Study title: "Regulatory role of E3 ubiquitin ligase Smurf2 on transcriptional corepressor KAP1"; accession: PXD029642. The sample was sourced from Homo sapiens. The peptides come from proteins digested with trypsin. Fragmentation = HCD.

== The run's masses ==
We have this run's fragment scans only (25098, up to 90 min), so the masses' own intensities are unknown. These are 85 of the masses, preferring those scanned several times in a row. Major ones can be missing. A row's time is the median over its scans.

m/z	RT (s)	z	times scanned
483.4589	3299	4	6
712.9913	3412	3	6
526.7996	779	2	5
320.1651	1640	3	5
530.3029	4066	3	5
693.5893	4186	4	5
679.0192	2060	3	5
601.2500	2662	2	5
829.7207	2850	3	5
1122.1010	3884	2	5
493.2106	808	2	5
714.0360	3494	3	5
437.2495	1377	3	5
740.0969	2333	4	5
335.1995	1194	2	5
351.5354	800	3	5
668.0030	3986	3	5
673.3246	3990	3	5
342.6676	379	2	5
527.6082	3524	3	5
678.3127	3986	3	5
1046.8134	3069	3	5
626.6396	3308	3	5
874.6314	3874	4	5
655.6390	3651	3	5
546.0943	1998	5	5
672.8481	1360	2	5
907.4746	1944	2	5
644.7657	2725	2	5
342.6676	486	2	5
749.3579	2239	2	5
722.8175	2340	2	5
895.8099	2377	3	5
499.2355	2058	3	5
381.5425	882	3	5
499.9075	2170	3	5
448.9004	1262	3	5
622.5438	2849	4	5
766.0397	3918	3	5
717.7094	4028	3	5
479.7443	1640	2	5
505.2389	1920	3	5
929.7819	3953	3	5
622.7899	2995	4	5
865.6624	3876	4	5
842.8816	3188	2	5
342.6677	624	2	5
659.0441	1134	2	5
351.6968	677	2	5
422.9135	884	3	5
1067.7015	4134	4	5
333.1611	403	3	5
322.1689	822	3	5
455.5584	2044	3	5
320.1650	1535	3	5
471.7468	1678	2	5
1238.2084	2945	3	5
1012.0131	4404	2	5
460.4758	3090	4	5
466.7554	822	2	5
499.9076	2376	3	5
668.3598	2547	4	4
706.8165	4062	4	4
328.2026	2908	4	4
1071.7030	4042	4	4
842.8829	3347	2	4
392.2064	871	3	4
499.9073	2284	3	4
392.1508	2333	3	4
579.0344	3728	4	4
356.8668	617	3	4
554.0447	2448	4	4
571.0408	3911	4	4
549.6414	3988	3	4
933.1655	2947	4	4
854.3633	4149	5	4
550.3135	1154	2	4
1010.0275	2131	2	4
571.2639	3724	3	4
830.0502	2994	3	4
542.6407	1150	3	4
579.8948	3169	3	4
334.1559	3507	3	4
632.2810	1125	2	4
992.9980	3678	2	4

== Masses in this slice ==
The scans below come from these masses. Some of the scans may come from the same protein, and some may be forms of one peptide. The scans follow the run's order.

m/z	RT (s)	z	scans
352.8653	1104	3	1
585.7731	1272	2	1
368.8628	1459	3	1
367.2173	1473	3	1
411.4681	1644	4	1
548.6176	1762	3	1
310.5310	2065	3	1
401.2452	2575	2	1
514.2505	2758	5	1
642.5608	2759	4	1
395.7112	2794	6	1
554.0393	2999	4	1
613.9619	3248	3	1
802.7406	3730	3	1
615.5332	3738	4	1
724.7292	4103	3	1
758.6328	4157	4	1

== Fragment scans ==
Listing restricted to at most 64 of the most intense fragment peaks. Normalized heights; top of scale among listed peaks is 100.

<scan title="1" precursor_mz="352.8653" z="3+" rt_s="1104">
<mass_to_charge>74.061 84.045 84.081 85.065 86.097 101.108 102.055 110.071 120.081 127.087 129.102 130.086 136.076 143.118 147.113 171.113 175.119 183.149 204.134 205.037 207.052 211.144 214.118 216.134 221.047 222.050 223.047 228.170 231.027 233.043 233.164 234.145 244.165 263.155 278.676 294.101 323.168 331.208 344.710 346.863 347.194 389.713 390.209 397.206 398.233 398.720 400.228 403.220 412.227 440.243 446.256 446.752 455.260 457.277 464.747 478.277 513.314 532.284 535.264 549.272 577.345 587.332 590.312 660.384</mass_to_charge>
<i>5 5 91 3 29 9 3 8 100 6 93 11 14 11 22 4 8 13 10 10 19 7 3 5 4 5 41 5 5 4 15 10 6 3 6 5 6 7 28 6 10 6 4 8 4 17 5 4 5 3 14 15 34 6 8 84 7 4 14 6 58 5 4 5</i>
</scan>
Marked peaks: {"y1 +K": 147.11, "y1(2+)": 74.06, "y2 +S": 234.15, "y3 +Y": 397.21, "y4(2+) +K": 263.16, "y6(2+) +RD": 398.72, "y7(2+) +I": 455.26, "b4": 532.28, "b5 +K": 660.38, "b6(2+) +Y": 412.23, "y1-18": 129.10, "y1-17": 130.09, "y2-18": 216.13, "y6-18(2+)": 389.71, "y6-17(2+)": 390.21, "y7-18(2+)": 446.26, "y7-17(2+)": 446.75, "b6-18(2+)": 403.22, "a2": 233.16, "parent-18(3+)": 346.86, "parent-17(3+)": 347.19, "internal RDK": 400.23, "internal IRDK": 513.31, "imm(K-17)": 84.08, "imm(L/I)": 86.10, "imm(K)": 101.11, "imm(F)": 120.08, "imm(Y)": 136.08}
Peptide matches:
  FIRDKYSK	0.99
Source protein: U4/U6 small nuclear ribonucleoprotein Prp31 (PRPF31, Q8WWY3)

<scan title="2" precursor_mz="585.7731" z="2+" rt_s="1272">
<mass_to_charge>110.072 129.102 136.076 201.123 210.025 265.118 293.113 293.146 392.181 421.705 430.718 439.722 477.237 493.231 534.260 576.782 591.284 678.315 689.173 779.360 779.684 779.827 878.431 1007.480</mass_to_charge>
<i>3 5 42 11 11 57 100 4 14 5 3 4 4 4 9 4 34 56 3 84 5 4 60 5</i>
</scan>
Marked peaks: {"y5": 477.24, "y6 +G": 534.26, "y7 +G": 591.28, "y8 +S": 678.32, "y9 +T": 779.36, "y10 +V": 878.43, "y10(2+)": 439.72, "y11 +E": 1007.48, "b2 +YE": 293.11, "b3 +V": 392.18, "b4 +T": 493.23, "y10-18(2+)": 430.72, "a2": 265.12, "internal VT": 201.12, "imm(Y)": 136.08}
Peptide matches:
  YEVTSGGGGTSR	0.99
Source protein: Desmoplakin (DSP, P15924)

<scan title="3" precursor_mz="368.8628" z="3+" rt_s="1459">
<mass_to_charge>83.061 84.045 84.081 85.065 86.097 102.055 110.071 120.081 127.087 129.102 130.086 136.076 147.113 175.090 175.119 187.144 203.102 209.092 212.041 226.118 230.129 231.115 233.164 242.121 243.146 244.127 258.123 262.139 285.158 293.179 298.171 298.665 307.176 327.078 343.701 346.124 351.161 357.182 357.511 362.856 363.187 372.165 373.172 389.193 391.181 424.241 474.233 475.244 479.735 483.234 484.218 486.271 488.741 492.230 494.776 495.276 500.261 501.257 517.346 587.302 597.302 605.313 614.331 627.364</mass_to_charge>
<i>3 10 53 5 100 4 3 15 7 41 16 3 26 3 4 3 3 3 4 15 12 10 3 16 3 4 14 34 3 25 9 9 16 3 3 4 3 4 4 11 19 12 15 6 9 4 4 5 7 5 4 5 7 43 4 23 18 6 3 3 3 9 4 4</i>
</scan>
Marked peaks: {"y1 +K": 147.11, "y3 +SE": 363.19, "y4 +E": 492.23, "y5 +L": 605.31, "b3 +GWQ": 372.17, "b4 +K": 500.26, "b5(2+) +L": 307.18, "b8(2+) +ESE": 479.74, "y1-18": 129.10, "y1-17": 130.09, "y5-18": 587.30, "b4-17": 483.23, "b4-17(2+)": 242.12, "b5-18(2+)": 298.17, "b5-17(2+)": 298.67, "parent-18(3+)": 362.86, "internal ESE": 346.12, "imm(E-18)": 84.05, "imm(K-17)": 84.08, "imm(L/I)": 86.10, "imm(E)": 102.06}
Peptide matches:
  GWQKLESEK	0.95
Source protein: Desmoplakin (DSP, P15924)

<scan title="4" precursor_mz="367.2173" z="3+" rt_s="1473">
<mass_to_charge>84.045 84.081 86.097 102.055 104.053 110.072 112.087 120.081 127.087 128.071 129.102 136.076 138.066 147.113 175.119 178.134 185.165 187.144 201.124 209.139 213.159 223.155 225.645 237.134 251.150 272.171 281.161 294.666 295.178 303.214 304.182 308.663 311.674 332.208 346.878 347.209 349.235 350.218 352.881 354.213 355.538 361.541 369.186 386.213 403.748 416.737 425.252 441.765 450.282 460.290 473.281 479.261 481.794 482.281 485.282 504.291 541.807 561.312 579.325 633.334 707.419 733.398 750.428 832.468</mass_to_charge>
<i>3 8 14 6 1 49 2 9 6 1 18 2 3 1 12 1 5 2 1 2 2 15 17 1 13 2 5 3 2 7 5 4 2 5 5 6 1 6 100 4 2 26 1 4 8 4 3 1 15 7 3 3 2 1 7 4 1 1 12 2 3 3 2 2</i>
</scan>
Marked peaks: {"y1 +R": 175.12, "y2 +K": 303.21, "y3 +F": 450.28, "y3(2+)": 225.65, "y4 +E": 579.33, "y5 +K[Carbamyl]": 750.43, "y6(2+) +V": 425.25, "y7(2+) +I": 481.79, "b2 +HI": 251.15, "b3 +V": 350.22, "y4-18": 561.31, "y4-18(2+)": 281.16, "y5-17": 733.40, "y6-17": 832.47, "y6-17(2+)": 416.74, "y7-17(2+)": 473.28, "b3-18": 332.21, "b4-17": 504.29, "b5-17": 633.33, "a2": 223.16, "parent-17(3+)": 361.54, "internal IV-28": 185.17, "internal IV": 213.16, "imm(E-18)": 84.05, "imm(K-17)": 84.08, "imm(L/I)": 86.10, "imm(E)": 102.06, "imm(H)": 110.07, "imm(R-17)": 112.09, "imm(F)": 120.08}
Peptide matches:
  HIVK[Carbamyl]EFKR	0.90
Source protein: Stress-70 protein, mitochondrial (HSPA9, P38646)

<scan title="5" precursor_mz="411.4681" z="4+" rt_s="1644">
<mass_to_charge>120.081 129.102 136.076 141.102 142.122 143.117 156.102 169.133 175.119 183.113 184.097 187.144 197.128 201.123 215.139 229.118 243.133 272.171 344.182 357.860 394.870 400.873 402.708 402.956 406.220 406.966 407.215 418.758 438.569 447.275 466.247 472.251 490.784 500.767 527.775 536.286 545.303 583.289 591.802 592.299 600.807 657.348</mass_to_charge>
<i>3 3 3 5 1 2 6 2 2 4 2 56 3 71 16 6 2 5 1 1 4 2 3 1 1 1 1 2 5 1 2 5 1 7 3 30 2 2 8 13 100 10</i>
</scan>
Marked peaks: {"y1 +R": 175.12, "y2 +P": 272.17, "y8(2+)": 500.77, "y9(2+) +A": 536.29, "y9(3+)": 357.86, "y10(2+) +E": 600.81, "y10(3+)": 400.87, "y11(2+) +L": 657.35, "y11(3+)": 438.57, "y12(3+) +T": 472.25, "b2 +DI": 229.12, "y9-17(2+)": 527.78, "y10-18(2+)": 591.80, "y10-17(2+)": 592.30, "a2": 201.12, "parent-18(4+)": 406.97, "parent-17(4+)": 407.22, "internal IT-28": 187.14, "internal IT-18": 197.13, "internal IT": 215.14, "internal LE": 243.13, "internal TLE": 344.18}
Peptide matches:
  DITLEASRENNKPR	0.99
Source protein: Serine/threonine-protein phosphatase 2A 55 kDa regulatory subunit B alpha isoform (PPP2R2A, P63151)

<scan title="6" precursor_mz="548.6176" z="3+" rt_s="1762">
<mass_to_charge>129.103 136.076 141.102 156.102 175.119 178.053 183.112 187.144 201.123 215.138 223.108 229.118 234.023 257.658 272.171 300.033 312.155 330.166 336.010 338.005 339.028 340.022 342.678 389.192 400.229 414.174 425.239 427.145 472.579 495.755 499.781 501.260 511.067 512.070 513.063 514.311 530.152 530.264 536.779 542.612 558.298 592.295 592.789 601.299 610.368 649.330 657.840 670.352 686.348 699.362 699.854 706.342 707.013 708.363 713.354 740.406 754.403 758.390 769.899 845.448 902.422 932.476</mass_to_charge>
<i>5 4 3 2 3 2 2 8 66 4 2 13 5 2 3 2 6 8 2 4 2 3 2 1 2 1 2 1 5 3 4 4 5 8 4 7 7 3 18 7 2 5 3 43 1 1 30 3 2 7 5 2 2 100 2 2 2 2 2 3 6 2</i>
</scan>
Compared with scan 5, the neutral mass is about 0.99 Da heavier. Shared peaks include that scan's b2, y1 and y2. Moved by the same mass, divided by the ion's charge: that scan's y8(2+) to 501.26, y9(2+) to 536.78, y10(2+) to 601.30, y11(2+) to 657.84, y12(3+) to 472.58.
Marked peaks: {"y1 +R": 175.12, "y2 +P": 272.17, "y4 +NK": 514.31, "y4(2+)": 257.66, "y8(2+)": 501.26, "y9(2+) +A": 536.78, "y10(2+) +E": 601.30, "y11(2+) +L": 657.84, "y12(2+) +T": 708.36, "y12(3+)": 472.58, "b2 +DI": 229.12, "b3 +T": 330.17, "y10-18(2+)": 592.30, "y10-17(2+)": 592.79, "y11-17(2+)": 649.33, "y12-18(2+)": 699.36, "y12-17(2+)": 699.85, "b3-18": 312.16, "b4-18": 425.24, "a2": 201.12, "parent-18(3+)": 542.61, "internal IT-28": 187.14, "internal IT": 215.14}
Peptide matches:
  DITLEASREN[Deamidated]NKPR	0.95
Source protein: Serine/threonine-protein phosphatase 2A 55 kDa regulatory subunit B alpha isoform (PPP2R2A, P63151)

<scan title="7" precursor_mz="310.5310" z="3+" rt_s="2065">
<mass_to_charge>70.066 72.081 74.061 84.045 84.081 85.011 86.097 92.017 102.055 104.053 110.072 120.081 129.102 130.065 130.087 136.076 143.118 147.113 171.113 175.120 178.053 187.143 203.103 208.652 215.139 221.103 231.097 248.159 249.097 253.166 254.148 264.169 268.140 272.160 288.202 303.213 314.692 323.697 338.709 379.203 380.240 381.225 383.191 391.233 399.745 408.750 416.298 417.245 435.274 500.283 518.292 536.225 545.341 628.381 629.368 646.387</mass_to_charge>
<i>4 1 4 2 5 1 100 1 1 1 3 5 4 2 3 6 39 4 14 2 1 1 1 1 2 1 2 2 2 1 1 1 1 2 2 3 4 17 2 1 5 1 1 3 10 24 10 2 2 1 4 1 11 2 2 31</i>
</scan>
Marked peaks: {"y1 +K": 147.11, "y1(2+)": 74.06, "y2 +R": 303.21, "y3 +I": 416.30, "y3(2+)": 208.65, "y4 +E": 545.34, "y5 +T": 646.39, "y5(2+)": 323.70, "y6(2+) +L": 380.24, "y7(2+) +G": 408.75, "b2 +LG": 171.11, "y1-18": 129.10, "y1-17": 130.09, "y4-18(2+)": 264.17, "y5-18": 628.38, "y5-18(2+)": 314.69, "y7-18(2+)": 399.75, "a2": 143.12, "internal LT-28": 187.14, "internal TE-28": 203.10, "internal LT": 215.14, "internal TE": 231.10, "internal GLT-18": 254.15, "internal GLT": 272.16, "internal TEIR": 500.28, "imm(E-18)": 84.05, "imm(K-17)": 84.08, "imm(L/I)": 86.10, "imm(E)": 102.06}
Peptide matches:
  LGLTEIRK	0.99
Source protein: U4/U6 small nuclear ribonucleoprotein Prp31 (PRPF31, Q8WWY3)

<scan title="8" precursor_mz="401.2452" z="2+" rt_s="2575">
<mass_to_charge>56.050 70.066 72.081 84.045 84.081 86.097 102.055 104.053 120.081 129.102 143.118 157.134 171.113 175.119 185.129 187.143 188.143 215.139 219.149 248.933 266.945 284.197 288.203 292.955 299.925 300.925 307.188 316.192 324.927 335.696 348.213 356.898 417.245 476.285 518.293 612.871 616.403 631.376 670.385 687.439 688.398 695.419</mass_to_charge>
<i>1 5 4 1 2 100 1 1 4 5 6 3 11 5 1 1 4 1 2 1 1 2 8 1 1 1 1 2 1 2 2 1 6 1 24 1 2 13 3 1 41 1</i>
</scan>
Against scan 7, the neutral mass is about 128.10 Da lighter. Shared peaks include that scan's b2. Shifted by that mass, divided by the ion's charge: scan 7's y2 to 175.12 (y1 here), y3 to 288.20 (y2 here), y4 to 417.25 (y3 here), y5 to 518.29 (y4 here), y6(2+) to 316.19 (y5(2+) here).
Marked peaks: {"y1 +R": 175.12, "y2 +I": 288.20, "y3 +E": 417.25, "y4 +T": 518.29, "y5 +L": 631.38, "y5(2+)": 316.19, "y6 +G": 688.40, "b2 +LG": 171.11, "b3 +L": 284.20, "y5-18(2+)": 307.19, "y6-18": 670.39, "y6-18(2+)": 335.70, "a2": 143.12, "internal LT-28": 187.14, "internal LT": 215.14, "imm(E-18)": 84.05, "imm(L/I)": 86.10, "imm(E)": 102.06}
Peptide matches:
  LGLTEIR	0.99
Source protein: U4/U6 small nuclear ribonucleoprotein Prp31 (PRPF31, Q8WWY3)

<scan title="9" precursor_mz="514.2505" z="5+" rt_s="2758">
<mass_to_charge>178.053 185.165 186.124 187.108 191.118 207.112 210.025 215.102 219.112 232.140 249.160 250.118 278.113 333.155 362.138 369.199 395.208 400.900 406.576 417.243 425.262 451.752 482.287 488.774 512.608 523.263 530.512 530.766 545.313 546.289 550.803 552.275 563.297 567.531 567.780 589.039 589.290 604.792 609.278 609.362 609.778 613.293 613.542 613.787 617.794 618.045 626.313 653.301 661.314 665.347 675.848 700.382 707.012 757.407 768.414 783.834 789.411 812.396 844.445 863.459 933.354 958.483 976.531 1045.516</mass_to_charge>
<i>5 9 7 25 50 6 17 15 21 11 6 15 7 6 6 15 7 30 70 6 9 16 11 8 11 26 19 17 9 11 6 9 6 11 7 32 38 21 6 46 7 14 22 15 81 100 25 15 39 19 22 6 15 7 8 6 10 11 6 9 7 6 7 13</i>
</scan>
Marked peaks: {"y3 +IER": 417.24, "y4 +E": 546.29, "y5 +D": 661.31, "y6 +K": 789.41, "y6(2+)": 395.21, "y7(2+) +L": 451.75, "y10(2+) +GYE": 626.31, "y11(2+) +V": 675.85, "y13(2+) +GK": 768.41, "y13(3+)": 512.61, "y18(3+)": 707.01, "b2 +VD": 215.10, "b11(2+)": 609.28, "y9-17(2+)": 589.29, "y10-17(2+)": 617.79, "a2": 187.11, "b11(2+) iso1": 609.78}
Peptide matches:
  VDSFHESTEGKVGYELKDEIER	0.90
Source protein: U4/U6 small nuclear ribonucleoprotein Prp31 (PRPF31, Q8WWY3)

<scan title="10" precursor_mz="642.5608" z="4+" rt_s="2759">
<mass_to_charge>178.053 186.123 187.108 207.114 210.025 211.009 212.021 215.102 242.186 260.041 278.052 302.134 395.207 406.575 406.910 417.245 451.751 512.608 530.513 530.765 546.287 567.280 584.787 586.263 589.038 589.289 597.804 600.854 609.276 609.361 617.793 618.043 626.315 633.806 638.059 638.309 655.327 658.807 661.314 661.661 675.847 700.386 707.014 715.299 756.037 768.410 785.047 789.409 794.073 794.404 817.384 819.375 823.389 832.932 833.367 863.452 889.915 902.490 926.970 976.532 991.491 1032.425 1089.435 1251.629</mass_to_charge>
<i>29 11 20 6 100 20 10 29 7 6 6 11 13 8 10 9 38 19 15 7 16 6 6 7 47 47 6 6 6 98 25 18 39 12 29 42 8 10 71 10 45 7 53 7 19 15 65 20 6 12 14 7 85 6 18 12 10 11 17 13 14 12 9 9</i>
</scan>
Same neutral mass as scan 9, in a different charge state and at about the same time. Shared peaks include scan 9's y6, y6(2+), y7(2+), y10(2+), y11(2+), y13(2+), y13(3+) and y18(3+).
Marked peaks: {"y3 +IER": 417.25, "y4 +E": 546.29, "y5 +D": 661.31, "y6 +K": 789.41, "y6(2+)": 395.21, "y7 +L": 902.49, "y7(2+)": 451.75, "y9(2+) +YE": 597.80, "y10 +G": 1251.63, "y10(2+)": 626.32, "y11(2+) +V": 675.85, "y13(2+) +GK": 768.41, "y13(3+)": 512.61, "y14(2+) +E": 832.93, "y16(2+) +ST": 926.97, "y17(2+) +E": 991.49, "y18(3+) +H": 707.01, "y19(3+) +F": 756.04, "y19(4+)": 567.28, "y20(3+) +S": 785.05, "y20(4+)": 589.04, "y21(3+) +D": 823.39, "b2 +VD": 215.10, "b3 +S": 302.13, "b5 +FH": 586.26, "b6 +E": 715.30, "b9 +STE": 1032.43, "b10 +G": 1089.44, "b11(2+) +K": 609.28, "b12(2+) +V": 658.81, "b15(2+) +GYE": 833.37, "b16(2+) +L": 889.92, "y9-17(2+)": 589.29, "y10-17(2+)": 617.79, "a2": 187.11, "parent-18(4+)": 638.06, "parent-17(4+)": 638.31, "internal GK": 186.12, "internal LK": 242.19}
Peptide matches:
  VDSFHESTEGKVGYELKDEIER	0.99
Source protein: U4/U6 small nuclear ribonucleoprotein Prp31 (PRPF31, Q8WWY3)

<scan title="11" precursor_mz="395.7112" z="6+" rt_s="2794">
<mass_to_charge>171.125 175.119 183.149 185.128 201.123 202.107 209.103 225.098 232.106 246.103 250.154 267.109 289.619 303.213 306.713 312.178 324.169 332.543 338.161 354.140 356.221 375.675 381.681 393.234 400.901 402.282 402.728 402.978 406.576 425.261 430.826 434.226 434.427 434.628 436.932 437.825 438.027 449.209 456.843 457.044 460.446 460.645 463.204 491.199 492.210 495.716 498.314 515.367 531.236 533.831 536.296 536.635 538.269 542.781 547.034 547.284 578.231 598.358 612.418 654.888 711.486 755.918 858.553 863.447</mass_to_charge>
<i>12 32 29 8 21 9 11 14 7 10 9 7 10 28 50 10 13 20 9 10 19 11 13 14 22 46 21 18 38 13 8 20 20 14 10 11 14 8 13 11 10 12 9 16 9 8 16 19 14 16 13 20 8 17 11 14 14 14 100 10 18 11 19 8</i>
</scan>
Marked peaks: {"y1 +R": 175.12, "y2 +K": 303.21, "y3 +V": 402.28, "y4 +L": 515.37, "y5 +P": 612.42, "y5(2+)": 306.71, "y6 +V": 711.49, "y7 +F": 858.55, "y8(2+) +H": 498.31, "y8(3+)": 332.54, "y9(2+) +A": 533.83, "y9(3+)": 356.22, "y11(2+) +LE": 654.89, "y11(3+)": 436.93, "y13(2+) +SD": 755.92, "y14(3+) +P": 536.64, "b2 +AI": 185.13, "b6(2+)": 338.16, "b7(2+) +S": 381.68, "b10(2+) +PSD": 531.24, "internal IS": 201.12, "internal AH": 209.10, "internal SH": 225.10, "internal HE": 267.11, "internal SHE": 354.14, "internal SHEH": 491.20}
Peptide matches:
  AISHEHSPSDLEAHFVPLVKR	0.99
Source protein: Serine/threonine-protein phosphatase 2A 65 kDa regulatory subunit A alpha isoform (PPP2R1A, P30153)

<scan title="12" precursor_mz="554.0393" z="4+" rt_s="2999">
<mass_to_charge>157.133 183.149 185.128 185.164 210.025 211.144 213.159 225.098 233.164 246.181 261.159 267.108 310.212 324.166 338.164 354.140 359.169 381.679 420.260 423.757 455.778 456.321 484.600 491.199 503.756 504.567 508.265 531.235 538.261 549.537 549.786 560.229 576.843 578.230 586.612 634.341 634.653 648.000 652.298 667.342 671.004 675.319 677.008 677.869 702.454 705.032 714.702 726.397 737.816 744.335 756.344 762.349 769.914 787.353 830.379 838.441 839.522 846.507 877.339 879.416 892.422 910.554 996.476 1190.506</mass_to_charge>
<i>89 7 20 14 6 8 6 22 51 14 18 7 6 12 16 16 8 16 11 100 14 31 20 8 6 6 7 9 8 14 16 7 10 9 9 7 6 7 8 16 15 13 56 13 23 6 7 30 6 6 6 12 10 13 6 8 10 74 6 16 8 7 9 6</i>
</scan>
Against scan 11, the neutral mass is about 156.10 Da lighter. The peaks in common include that scan's b2, b6(2+), b7(2+) and b10(2+). Shifted by that mass, divided by the ion's charge: that scan's y3 to 246.18 (y2 here), y5 to 456.32 (y4 here), y7 to 702.45 (y6 here), y8(2+) to 420.26 (y7(2+) here), y9(2+) to 455.78 (y8(2+) here).
Marked peaks: {"y2 +VK": 246.18, "y4 +PL": 456.32, "y6 +FV": 702.45, "y7(2+) +H": 420.26, "y8 +A": 910.55, "y8(2+)": 455.78, "y10(2+) +LE": 576.84, "y12(2+) +SD": 677.87, "y13(2+) +P": 726.40, "y13(3+)": 484.60, "y14(2+) +S": 769.91, "y15(2+) +H": 838.44, "y17(3+) +HE": 648.00, "y18(3+) +S": 677.01, "y19(3+) +I": 714.70, "b2 +AI": 185.13, "b5 +SHE": 538.26, "b6 +H": 675.32, "b6(2+)": 338.16, "b7 +S": 762.35, "b7(2+)": 381.68, "b10(2+) +PSD": 531.24, "b12(2+) +LE": 652.30, "b14(2+) +AH": 756.34, "b14(3+)": 504.57, "b16(2+) +FV": 879.42, "b16(3+)": 586.61, "b7-18": 744.34, "a2": 157.13, "parent-18(4+)": 549.54, "parent-17(4+)": 549.79, "internal PL-28": 183.15, "internal LV-28": 185.16, "internal PL": 211.14, "internal LV": 213.16, "internal SH": 225.10, "internal HE": 267.11, "internal VPL": 310.21, "internal SHE": 354.14, "internal SHEH": 491.20}
Peptide matches:
  AISHEHSPSDLEAHFVPLVK	0.99
Source protein: Serine/threonine-protein phosphatase 2A 65 kDa regulatory subunit A alpha isoform (PPP2R1A, P30153)

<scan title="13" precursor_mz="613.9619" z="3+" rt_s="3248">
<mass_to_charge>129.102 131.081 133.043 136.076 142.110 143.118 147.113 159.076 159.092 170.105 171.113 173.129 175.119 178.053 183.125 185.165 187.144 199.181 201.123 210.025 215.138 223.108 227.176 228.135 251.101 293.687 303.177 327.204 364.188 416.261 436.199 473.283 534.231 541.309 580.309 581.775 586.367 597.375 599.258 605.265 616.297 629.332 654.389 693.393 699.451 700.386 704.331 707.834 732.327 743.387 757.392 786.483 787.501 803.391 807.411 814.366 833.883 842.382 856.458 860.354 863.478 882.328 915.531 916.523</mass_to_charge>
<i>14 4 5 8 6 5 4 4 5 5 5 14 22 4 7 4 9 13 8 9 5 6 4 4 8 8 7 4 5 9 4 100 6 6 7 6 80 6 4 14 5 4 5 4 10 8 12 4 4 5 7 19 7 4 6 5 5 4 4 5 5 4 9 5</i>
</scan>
Marked peaks: nothing assigned
Peptide matches: no peptide assigned

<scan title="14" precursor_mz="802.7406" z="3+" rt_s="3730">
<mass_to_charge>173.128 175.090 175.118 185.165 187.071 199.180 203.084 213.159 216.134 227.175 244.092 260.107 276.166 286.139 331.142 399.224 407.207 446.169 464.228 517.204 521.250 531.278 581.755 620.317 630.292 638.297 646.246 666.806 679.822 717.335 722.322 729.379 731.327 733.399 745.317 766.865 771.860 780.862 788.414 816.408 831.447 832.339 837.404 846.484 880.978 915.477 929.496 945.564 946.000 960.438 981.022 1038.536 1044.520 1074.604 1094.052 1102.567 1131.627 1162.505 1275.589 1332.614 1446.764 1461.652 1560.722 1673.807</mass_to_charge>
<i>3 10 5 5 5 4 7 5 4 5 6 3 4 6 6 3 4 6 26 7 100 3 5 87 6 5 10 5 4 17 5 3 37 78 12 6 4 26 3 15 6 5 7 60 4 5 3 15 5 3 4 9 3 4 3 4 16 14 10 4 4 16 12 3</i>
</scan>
Marked peaks: {"y1 +R": 175.12, "y2 +T": 276.17, "y3 +M": 407.21, "y4 +G": 464.23, "y5 +G": 521.25, "y6 +V": 620.32, "y7 +L": 733.40, "y8 +I": 846.48, "y9 +V": 945.56, "y10 +E": 1074.60, "y11 +G": 1131.63, "y14 +SDI": 1446.76, "y16(2+) +SK": 831.45, "y17(2+) +V": 880.98, "y19(2+) +AE": 981.02, "y20(2+) +D": 1038.54, "y21(2+) +Q": 1102.57, "b2 +AM": 203.08, "b3 +Q": 331.14, "b4 +D": 446.17, "b5 +A": 517.20, "b6 +E": 646.25, "b7 +V": 745.32, "b8 +S": 832.34, "b9 +K": 960.44, "b11 +SD": 1162.51, "b11(2+)": 581.76, "b12 +I": 1275.59, "b12(2+)": 638.30, "b13 +G": 1332.61, "b13(2+)": 666.81, "b14 +E": 1461.65, "b14(2+)": 731.33, "b15 +V": 1560.72, "b15(2+)": 780.86, "b16 +I": 1673.81, "b16(2+)": 837.40, "y21-17(2+)": 1094.05, "b14-18(2+)": 722.32, "b15-18(2+)": 771.86, "a2": 175.09, "internal VI-28": 185.17, "internal DA": 187.07, "internal IL-28": 199.18, "internal VI": 213.16, "internal SK": 216.13, "internal IL": 227.18, "internal QD": 244.09, "internal MQ": 260.11, "internal DIG": 286.14, "internal IGEV": 399.22}
Peptide matches:
  AMQDAEVSKSDIGEVILVGGMTR	0.99
Source protein: Stress-70 protein, mitochondrial (HSPA9, P38646)

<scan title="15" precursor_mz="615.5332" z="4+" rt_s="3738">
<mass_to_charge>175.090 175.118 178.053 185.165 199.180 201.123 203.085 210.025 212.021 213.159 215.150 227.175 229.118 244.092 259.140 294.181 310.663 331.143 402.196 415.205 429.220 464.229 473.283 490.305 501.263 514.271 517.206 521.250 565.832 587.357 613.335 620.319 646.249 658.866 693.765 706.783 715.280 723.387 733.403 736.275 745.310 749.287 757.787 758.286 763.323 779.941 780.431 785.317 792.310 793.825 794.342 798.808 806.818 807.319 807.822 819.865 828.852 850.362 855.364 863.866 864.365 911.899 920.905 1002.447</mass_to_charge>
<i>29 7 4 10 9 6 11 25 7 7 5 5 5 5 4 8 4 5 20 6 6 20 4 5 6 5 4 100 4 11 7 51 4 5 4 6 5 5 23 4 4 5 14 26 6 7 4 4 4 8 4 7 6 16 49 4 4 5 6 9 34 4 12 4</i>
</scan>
Against scan 14, the neutral mass is about 52.90 Da heavier. Shared peaks include scan 14's b3, b5, b6, y1, y4, y5, y6 and y7. Shifted by that mass, divided by the ion's charge: scan 14's b14(2+) to 757.79, b15(2+) to 807.32, b16(2+) to 863.87.
Marked peaks: {"y1 +R": 175.12, "y4 +GMT": 464.23, "y5 +G": 521.25, "y6 +V": 620.32, "y6(2+)": 310.66, "y7 +L": 733.40, "y9(2+) +VI": 473.28, "b2 +AM": 203.09, "b3 +Q": 331.14, "b5 +DA": 517.21, "b6 +E": 646.25, "b14(2+)": 757.79, "b15(2+) +V": 807.32, "b16(2+) +I": 863.87, "y2-17": 259.14, "b15-17(2+)": 798.81, "b17-17(2+)": 911.90, "a2": 175.09, "internal VI-28": 185.17, "internal IL-28": 199.18, "internal EV-28": 201.12, "internal VI": 213.16, "internal IL": 227.18, "internal EV": 229.12, "internal QD": 244.09}
Peptide matches:
  AMQDAEVSKSDIGEVILVGGMTR with an iron(III) ion in place of three protons (+52.911 Da); the site is not settled	0.90
Source protein: Stress-70 protein, mitochondrial (HSPA9, P38646)

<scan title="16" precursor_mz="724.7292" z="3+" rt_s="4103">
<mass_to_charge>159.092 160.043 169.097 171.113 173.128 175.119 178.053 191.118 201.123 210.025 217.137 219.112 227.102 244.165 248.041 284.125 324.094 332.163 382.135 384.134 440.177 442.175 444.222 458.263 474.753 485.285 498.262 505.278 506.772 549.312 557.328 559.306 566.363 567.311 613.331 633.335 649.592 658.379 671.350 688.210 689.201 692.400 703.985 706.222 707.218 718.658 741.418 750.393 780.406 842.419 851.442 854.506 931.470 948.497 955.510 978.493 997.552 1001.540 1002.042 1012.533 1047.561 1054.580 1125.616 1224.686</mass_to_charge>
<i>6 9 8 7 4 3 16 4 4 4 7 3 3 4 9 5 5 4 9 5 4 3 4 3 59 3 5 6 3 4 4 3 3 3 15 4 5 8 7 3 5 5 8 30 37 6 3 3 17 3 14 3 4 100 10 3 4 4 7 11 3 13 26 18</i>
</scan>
Marked peaks: {"y4": 505.28, "y5 +Q": 633.34, "y6 +F": 780.41, "y7 +A": 851.44, "y8 +P": 948.50, "y8(2+)": 474.75, "y9 +V": 1047.56, "y18(2+)": 1001.54, "b2 +AV": 171.11, "b6": 567.31, "b10": 1012.53, "b10(2+)": 506.77, "b11 +L": 1125.62, "b12 +V": 1224.69, "y8-17": 931.47, "b6-18": 549.31, "b10-17(2+)": 498.26, "internal PA": 169.10, "internal AF-28": 191.12, "internal AF": 219.11, "internal PE": 227.10, "internal GPE": 284.13, "internal PAFQ": 444.22, "internal KTDL": 458.26, "internal PAFQNL": 671.35, "y18(2+) iso1": 1002.04}
Peptide matches:
  AVGPEITKTDLVPAFQNLMK	0.90
Source protein: Serine/threonine-protein phosphatase 2A 65 kDa regulatory subunit A alpha isoform (PPP2R1A, P30153)

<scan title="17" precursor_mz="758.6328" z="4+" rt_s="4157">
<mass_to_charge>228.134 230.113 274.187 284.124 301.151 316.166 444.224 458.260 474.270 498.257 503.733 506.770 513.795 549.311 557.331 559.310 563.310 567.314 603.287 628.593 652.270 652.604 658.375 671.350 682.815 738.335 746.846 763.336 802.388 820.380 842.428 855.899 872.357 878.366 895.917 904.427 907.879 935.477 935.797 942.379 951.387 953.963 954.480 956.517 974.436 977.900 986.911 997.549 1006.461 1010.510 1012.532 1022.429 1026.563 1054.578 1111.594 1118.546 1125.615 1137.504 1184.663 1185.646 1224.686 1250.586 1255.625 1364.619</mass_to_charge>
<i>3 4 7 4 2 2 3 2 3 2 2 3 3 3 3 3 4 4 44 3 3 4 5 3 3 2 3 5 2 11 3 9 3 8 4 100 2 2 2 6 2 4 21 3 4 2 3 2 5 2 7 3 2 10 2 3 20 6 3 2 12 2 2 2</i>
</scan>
Compared with scan 16, the neutral mass is about 859.34 Da heavier. The peaks in common include scan 16's b6, b10, b10(2+), b11 and b12. Shifted by that mass, divided by the ion's charge: that scan's y4 to 1364.62 (y11 here), y8(2+) to 904.43 (y15(2+) here).
Marked peaks: {"y2 +VR": 274.19, "y4 +AE": 474.27, "y6 +C[Carbamidomethyl]E": 763.34, "y7 +D": 878.37, "y8 +K": 1006.46, "y8(2+)": 503.73, "y9 +M": 1137.50, "y10 +L": 1250.59, "y11 +N": 1364.62, "y11(2+)": 682.82, "y12(2+) +Q": 746.85, "y13(2+) +F": 820.38, "y14(2+) +A": 855.90, "y15(2+) +P": 904.43, "y15(3+)": 603.29, "y16(2+) +V": 953.96, "y17(2+) +L": 1010.51, "y19(2+) +TD": 1118.55, "y24(3+)": 935.48, "y25(3+) +G": 954.48, "b3 +AVG": 228.13, "b6 +PEI": 567.31, "b10": 1012.53, "b10(2+)": 506.77, "b11 +L": 1125.62, "b11(2+)": 563.31, "b12 +V": 1224.69, "y12-17(2+)": 738.34, "y15-17(2+)": 895.92, "b10-17(2+)": 498.26, "internal GPE": 284.12, "internal PAF": 316.17, "internal PAFQ": 444.22, "internal KTDL": 458.26, "internal PAFQNL": 671.35}
Peptide matches:
  AVGPEITKTDLVPAFQNLMKDC[Carbamidomethyl]EAEVR	0.99
Source protein: Serine/threonine-protein phosphatase 2A 65 kDa regulatory subunit A alpha isoform (PPP2R1A, P30153)

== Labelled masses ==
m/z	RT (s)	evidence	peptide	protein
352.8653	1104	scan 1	FIRDKYSK	PRPF31
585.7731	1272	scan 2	YEVTSGGGGTSR	DSP
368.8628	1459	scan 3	GWQKLESEK	DSP
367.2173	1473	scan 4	HIVK[Carbamyl]EFKR	HSPA9
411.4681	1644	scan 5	DITLEASRENNKPR	PPP2R2A
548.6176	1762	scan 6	DITLEASREN[Deamidated]NKPR	PPP2R2A
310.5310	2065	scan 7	LGLTEIRK	PRPF31
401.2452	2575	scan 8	LGLTEIR	PRPF31
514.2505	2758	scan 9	VDSFHESTEGKVGYELKDEIER	PRPF31
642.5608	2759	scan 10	VDSFHESTEGKVGYELKDEIER	PRPF31
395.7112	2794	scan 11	AISHEHSPSDLEAHFVPLVKR	PPP2R1A
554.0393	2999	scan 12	AISHEHSPSDLEAHFVPLVK	PPP2R1A
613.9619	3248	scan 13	unknown	-
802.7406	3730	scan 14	AMQDAEVSKSDIGEVILVGGMTR	HSPA9
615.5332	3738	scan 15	AMQDAEVSKSDIGEVILVGGMTR with an iron(III) ion in place of three protons (+52.911 Da) (unlocalised)	HSPA9
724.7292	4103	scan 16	AVGPEITKTDLVPAFQNLMK	PPP2R1A
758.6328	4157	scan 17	AVGPEITKTDLVPAFQNLMKDC[Carbamidomethyl]EAEVR	PPP2R1A

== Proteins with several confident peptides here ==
- Scans 1, 7, 8, 9 and 10: 4 peptides of U4/U6 small nuclear ribonucleoprotein Prp31 (PRPF31, Q8WWY3). These scans cover residues 113-120, 305-326 and 366-373 of its 499 residues.
- Scans 2 and 3: 2 peptides of Desmoplakin (DSP, P15924). These scans cover residues 28-39 and 1154-1162 of its 2871 residues.
- Scans 4, 14 and 15: 2 peptides of Stress-70 protein, mitochondrial (HSPA9, P38646). These scans cover residues 285-292 and 369-391 of its 679 residues.
- Scans 11, 12, 16 and 17: 4 peptides of Serine/threonine-protein phosphatase 2A 65 kDa regulatory subunit A alpha isoform (PPP2R1A, P30153). These scans cover residues 114-134 and 273-299 of its 589 residues.